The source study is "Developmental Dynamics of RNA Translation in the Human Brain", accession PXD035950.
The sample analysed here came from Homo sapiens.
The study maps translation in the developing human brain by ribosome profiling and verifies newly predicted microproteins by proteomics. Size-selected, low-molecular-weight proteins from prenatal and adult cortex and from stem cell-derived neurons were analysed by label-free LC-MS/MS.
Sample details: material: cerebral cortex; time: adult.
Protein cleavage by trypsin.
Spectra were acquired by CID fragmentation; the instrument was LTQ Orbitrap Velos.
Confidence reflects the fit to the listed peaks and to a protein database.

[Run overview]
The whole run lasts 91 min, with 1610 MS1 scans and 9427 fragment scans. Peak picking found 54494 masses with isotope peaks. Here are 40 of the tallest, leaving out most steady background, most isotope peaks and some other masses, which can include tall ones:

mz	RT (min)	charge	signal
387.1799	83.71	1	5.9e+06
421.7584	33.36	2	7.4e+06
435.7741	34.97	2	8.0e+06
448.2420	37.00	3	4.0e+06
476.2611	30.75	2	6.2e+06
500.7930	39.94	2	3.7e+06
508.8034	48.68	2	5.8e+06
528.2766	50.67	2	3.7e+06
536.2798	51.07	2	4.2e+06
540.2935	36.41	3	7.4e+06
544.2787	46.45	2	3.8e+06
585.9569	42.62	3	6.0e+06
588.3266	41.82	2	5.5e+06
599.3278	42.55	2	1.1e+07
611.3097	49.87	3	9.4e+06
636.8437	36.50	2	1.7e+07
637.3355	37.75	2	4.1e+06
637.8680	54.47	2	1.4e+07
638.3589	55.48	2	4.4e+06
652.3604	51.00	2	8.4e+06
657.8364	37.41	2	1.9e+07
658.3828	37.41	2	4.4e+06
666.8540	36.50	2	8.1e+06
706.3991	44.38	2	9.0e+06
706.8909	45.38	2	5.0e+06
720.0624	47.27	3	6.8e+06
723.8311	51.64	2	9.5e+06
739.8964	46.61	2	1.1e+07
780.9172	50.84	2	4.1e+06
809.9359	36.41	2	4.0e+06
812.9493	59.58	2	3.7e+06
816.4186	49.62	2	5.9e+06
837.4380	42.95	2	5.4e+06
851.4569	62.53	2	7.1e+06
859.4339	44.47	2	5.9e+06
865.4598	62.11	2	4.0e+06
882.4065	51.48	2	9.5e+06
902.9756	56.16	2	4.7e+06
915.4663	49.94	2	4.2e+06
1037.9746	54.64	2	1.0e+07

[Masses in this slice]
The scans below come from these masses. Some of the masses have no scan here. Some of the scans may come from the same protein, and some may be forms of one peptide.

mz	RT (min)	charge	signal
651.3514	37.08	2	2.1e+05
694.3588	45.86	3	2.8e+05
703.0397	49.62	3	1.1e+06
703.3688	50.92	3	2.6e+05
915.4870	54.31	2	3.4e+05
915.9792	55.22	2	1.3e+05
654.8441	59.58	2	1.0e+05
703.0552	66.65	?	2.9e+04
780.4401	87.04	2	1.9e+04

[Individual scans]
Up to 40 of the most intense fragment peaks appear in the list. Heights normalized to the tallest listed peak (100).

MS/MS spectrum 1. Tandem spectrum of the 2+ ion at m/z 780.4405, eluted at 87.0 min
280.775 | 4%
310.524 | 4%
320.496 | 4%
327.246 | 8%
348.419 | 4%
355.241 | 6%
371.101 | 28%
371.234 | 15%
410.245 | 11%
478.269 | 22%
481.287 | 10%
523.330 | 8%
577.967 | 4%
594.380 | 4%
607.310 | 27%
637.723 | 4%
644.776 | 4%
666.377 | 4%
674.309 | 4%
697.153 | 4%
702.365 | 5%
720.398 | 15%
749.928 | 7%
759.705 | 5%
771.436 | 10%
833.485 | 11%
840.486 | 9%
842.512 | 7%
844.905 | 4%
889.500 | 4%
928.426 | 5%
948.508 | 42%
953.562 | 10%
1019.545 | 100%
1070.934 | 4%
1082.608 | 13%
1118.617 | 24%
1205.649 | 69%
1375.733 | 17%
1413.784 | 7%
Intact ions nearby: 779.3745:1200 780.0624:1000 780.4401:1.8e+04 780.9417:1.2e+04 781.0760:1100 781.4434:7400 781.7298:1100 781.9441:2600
Ion assignments: 478.269 -> y4, 523.330 -> b6-H2O, 607.310 -> y5, 720.398 -> y6, 771.436 -> p-H2O²⁺, 833.485 -> y7, 840.486 -> b9, 948.508 -> y8, 953.562 -> b10, 1019.545 -> y9, 1082.608 -> b11, 1118.617 -> y10, 1205.649 -> y11, 1375.733 -> y13, 1413.784 -> b14
Candidate peptides: {"AIGLSVADLIESMLK": "very high"}
From: L-lactate dehydrogenase B chain (LDHB, P07195)

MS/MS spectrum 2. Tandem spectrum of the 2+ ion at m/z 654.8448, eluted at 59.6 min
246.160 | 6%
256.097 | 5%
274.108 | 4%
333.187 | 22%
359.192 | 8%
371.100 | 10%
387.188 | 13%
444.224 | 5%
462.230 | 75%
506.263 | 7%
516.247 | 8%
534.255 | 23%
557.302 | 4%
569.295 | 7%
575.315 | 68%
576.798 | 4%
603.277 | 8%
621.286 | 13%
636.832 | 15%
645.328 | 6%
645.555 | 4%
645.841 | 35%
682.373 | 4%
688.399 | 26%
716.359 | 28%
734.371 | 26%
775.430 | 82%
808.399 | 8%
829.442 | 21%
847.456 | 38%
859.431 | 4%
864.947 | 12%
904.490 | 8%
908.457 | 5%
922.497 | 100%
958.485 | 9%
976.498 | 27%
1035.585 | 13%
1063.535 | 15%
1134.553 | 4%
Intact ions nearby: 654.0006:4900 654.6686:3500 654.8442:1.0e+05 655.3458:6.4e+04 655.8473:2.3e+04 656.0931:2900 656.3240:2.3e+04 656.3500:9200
Ion assignments: 333.187 -> y3, 359.192 -> a4, 387.188 -> b4, 444.224 -> y4-H2O, 462.230 -> y4, 506.263 -> a5, 516.247 -> b5-H2O, 534.255 -> b5, 557.302 -> y5-H2O, 575.315 -> y5, 603.277 -> b6-H2O, 621.286 -> b6, 645.841 -> p-H2O²⁺, 688.399 -> y6, 716.359 -> b7-H2O, 734.371 -> b7, 775.430 -> y7, 829.442 -> b8-H2O, 847.456 -> b8, 904.490 -> y8-H2O, 922.497 -> y8, 958.485 -> b9-H2O, 976.498 -> b9, 1035.585 -> y9, 1063.535 -> b10
Candidate peptides: {"GSEIFSLLESAR": "very high"}
From: Band 4.1-like protein 3 (EPB41L3, Q9Y2J2)

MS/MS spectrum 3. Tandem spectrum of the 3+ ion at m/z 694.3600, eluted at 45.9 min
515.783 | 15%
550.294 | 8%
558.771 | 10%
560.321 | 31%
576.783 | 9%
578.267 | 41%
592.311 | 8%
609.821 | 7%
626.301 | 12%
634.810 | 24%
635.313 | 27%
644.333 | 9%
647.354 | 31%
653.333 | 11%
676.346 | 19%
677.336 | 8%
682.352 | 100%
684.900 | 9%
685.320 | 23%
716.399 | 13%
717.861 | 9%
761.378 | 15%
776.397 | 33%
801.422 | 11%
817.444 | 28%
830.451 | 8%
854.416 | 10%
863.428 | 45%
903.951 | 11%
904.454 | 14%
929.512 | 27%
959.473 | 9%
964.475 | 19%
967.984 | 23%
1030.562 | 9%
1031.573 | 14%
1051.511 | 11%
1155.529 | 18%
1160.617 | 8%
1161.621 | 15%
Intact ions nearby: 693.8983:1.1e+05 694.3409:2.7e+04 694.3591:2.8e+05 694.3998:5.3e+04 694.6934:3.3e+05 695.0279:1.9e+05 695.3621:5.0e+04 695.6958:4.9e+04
Ion assignments: 515.783 -> b10²⁺, 550.294 -> b11-H2O²⁺, 560.321 -> y4, 576.783 -> y10²⁺, 609.821 -> b12²⁺, 644.333 -> b13-H2O²⁺, 647.354 -> y5, 716.399 -> b6, 717.861 -> b14²⁺, 761.378 -> b15²⁺, 776.397 -> y6, 830.451 -> b8, 854.416 -> b16²⁺, 863.428 -> y7, 903.951 -> b17²⁺, 904.454 -> b17²⁺ iso1, 929.512 -> b9, 959.473 -> b18-NH3²⁺, 964.475 -> y8, 967.984 -> b18²⁺, 1030.562 -> b10, 1051.511 -> y9
Candidate peptides: {"KPTEFIGGVTSTSQ[Deamidated]SWVQK": "very high"}
From: Band 4.1-like protein 3 (EPB41L3, Q9Y2J2)

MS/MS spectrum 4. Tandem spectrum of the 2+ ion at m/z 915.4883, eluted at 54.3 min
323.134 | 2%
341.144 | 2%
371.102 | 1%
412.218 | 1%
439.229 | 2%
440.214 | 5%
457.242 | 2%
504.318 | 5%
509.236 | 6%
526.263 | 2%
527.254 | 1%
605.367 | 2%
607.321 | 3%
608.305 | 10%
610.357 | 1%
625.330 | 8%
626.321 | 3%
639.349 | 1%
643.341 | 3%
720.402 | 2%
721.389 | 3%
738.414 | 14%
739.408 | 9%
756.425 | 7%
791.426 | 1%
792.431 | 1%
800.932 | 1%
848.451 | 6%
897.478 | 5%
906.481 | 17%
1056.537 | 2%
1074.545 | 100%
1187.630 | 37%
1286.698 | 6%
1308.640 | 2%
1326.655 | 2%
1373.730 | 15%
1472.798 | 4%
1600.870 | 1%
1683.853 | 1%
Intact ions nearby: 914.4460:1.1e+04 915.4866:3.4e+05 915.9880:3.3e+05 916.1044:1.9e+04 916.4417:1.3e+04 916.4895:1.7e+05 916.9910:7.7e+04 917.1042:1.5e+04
Ion assignments: 341.144 -> b3-NH3, 439.229 -> b4-H2O, 440.214 -> b4-NH3, 457.242 -> b4, 504.318 -> y4, 526.263 -> b5-H2O, 605.367 -> y5, 625.330 -> b6-H2O, 643.341 -> b6, 738.414 -> b7-H2O, 756.425 -> b7, 791.426 -> y7, 800.932 -> y15²⁺, 848.451 -> y8, 906.481 -> p-H2O²⁺, 1056.537 -> y10-H2O, 1074.545 -> y10, 1187.630 -> y11, 1286.698 -> y12, 1308.640 -> b13-H2O, 1326.655 -> b13, 1373.730 -> y13, 1472.798 -> y14, 1600.870 -> y15, 1683.853 -> b16
Candidate peptides: {"QTQVSVLPEGGETPLFK": "very high"}
From: Gelsolin (GSN, P06396)

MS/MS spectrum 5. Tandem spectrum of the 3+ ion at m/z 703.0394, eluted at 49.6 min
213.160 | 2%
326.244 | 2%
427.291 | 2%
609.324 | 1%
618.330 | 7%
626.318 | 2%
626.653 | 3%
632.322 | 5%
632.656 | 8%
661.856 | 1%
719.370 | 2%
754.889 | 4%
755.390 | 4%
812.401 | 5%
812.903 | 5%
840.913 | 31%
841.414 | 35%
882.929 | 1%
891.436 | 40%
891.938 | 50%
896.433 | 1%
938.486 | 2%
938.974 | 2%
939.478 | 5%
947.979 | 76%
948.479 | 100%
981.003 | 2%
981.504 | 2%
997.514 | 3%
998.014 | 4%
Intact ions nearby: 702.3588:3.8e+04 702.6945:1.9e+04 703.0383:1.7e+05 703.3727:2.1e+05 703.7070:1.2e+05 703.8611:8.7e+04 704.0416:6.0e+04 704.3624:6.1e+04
Ion assignments: 213.160 -> b2, 326.244 -> b3, 427.291 -> b4, 632.322 -> y18³⁺, 632.656 -> y18³⁺ iso1, 661.856 -> y12²⁺, 719.370 -> y13²⁺, 754.889 -> y14²⁺, 755.390 -> y14²⁺ iso1, 812.401 -> y15²⁺, 812.903 -> y15²⁺ iso1, 840.913 -> y16²⁺, 841.414 -> y16²⁺ iso1, 882.929 -> y17-NH3²⁺, 891.436 -> y17²⁺, 891.938 -> y17²⁺ iso1, 938.974 -> y18-H2O²⁺, 939.478 -> y18-H2O²⁺ iso1, 947.979 -> y18²⁺, 948.479 -> y18²⁺ iso1, 981.003 -> b19²⁺, 981.504 -> b19²⁺ iso1, 997.514 -> y19²⁺, 998.014 -> y19²⁺ iso1
Candidate peptides: {"IVITGDADIDHDQALAQAIK": "high"}
From: Band 4.1-like protein 3 (EPB41L3, Q9Y2J2)

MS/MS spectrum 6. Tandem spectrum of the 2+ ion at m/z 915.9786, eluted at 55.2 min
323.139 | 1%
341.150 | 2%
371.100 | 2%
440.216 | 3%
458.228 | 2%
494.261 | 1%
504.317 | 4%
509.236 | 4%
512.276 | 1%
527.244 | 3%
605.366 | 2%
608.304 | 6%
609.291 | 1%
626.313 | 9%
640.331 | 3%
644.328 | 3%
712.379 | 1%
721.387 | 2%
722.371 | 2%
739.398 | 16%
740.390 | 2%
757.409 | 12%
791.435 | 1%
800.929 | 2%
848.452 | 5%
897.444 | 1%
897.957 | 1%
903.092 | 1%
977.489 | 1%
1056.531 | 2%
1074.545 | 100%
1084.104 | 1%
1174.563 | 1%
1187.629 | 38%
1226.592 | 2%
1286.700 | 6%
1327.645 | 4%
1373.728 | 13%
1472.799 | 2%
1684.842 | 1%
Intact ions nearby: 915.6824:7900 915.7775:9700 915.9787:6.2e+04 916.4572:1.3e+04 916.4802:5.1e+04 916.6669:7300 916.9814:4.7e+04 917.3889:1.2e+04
Relative to scan 4, the neutral mass is about 0.98 Da heavier. Shared peaks include scan 4's y7, y8, y10, y11, y12, y13, y14 and y15²⁺. Moved by the same mass: that scan's b4 to 458.228, b6 to 644.328, b7 to 757.409, b13 to 1327.645, b16 to 1684.842.
Ion assignments: 341.150 -> b3-H2O, 440.216 -> b4-H2O, 458.228 -> b4, 504.317 -> y4, 527.244 -> b5-H2O, 605.366 -> y5, 626.313 -> b6-H2O, 644.328 -> b6, 739.398 -> b7-H2O, 740.390 -> b7-NH3, 757.409 -> b7, 791.435 -> y7, 800.929 -> y15²⁺, 848.452 -> y8, 977.489 -> y9, 1056.531 -> y10-H2O, 1074.545 -> y10, 1187.629 -> y11, 1226.592 -> b12, 1286.700 -> y12, 1327.645 -> b13, 1373.728 -> y13, 1472.799 -> y14, 1684.842 -> b16
Candidate peptides: {"Q[Deamidated]TQVSVLPEGGETPLFK": "high"}
From: Gelsolin (GSN, P06396)

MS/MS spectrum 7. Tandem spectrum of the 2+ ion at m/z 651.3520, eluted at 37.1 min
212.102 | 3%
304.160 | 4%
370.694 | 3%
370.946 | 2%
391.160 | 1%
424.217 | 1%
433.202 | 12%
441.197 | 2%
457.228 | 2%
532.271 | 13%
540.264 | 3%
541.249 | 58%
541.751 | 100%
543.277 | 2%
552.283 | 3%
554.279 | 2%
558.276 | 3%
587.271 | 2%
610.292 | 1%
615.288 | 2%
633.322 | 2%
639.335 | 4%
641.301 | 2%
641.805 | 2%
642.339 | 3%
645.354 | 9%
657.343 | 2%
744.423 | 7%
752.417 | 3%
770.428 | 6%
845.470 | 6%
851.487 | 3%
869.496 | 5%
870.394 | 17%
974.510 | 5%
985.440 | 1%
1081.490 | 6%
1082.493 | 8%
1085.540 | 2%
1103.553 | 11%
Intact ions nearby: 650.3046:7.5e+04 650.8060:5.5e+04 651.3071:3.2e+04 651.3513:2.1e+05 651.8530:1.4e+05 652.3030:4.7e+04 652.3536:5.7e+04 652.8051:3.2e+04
Ion assignments: 304.160 -> y2, 433.202 -> y3, 457.228 -> b4, 532.271 -> y4, 540.264 -> b5-H2O, 541.249 -> b5-NH3, 543.277 -> y9-H2O²⁺, 552.283 -> y9²⁺, 558.276 -> b5, 639.335 -> b6-H2O, 642.339 -> p-H2O²⁺, 645.354 -> y5, 657.343 -> b6, 744.423 -> y6, 752.417 -> b7-H2O, 770.428 -> b7, 845.470 -> y7, 851.487 -> b8-H2O, 869.496 -> b8, 974.510 -> y8, 1085.540 -> y9-H2O, 1103.553 -> y9
Candidate peptides: {"VVQ[Deamidated]ETVLVEER": "very high"}
From: Band 4.1-like protein 3 (EPB41L3, Q9Y2J2)

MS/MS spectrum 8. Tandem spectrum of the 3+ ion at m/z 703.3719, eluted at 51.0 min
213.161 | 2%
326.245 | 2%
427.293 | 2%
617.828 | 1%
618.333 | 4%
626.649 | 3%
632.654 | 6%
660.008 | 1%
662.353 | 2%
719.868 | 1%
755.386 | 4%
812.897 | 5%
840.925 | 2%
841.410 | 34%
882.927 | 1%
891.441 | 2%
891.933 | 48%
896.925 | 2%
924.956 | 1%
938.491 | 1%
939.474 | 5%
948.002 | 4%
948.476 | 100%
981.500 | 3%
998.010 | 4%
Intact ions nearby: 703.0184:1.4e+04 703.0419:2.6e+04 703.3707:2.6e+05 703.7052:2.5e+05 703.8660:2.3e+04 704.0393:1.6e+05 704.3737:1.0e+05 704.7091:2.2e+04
Ion assignments: 213.161 -> b2, 326.245 -> b3, 427.293 -> b4, 632.654 -> y18³⁺, 662.353 -> y12²⁺, 719.868 -> y13²⁺, 755.386 -> y14²⁺, 812.897 -> y15²⁺, 841.410 -> y16²⁺, 882.927 -> y17-H2O²⁺, 891.933 -> y17²⁺, 924.956 -> b18²⁺, 939.474 -> y18-H2O²⁺, 948.476 -> y18²⁺, 981.500 -> b19²⁺, 998.010 -> y19²⁺
Candidate peptides: {"IVITGDADIDHDQ[Deamidated]ALAQAIK": "low", "IVITGDADIDHDQALAQ[Deamidated]AIK": "low"}
From: Band 4.1-like protein 3 (EPB41L3, Q9Y2J2)

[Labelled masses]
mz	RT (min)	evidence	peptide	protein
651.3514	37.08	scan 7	VVQ[Deamidated]ETVLVEER	EPB41L3
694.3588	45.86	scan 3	KPTEFIGGVTSTSQ[Deamidated]SWVQK	EPB41L3
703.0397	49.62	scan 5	IVITGDADIDHDQALAQAIK	EPB41L3
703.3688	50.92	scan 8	IVITGDADIDHDQ[Deamidated]ALAQAIK (site uncertain)	EPB41L3
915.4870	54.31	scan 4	QTQVSVLPEGGETPLFK	GSN
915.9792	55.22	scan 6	Q[Deamidated]TQVSVLPEGGETPLFK	GSN
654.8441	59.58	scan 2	GSEIFSLLESAR	EPB41L3
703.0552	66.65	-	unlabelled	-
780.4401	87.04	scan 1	AIGLSVADLIESMLK	LDHB

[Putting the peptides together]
- Scans 2, 3, 5, 7 and 8: 4 peptides of Band 4.1-like protein 3 (EPB41L3, Q9Y2J2). These scans cover residues 795-825, 851-861 and 1039-1058 of its 1087 residues.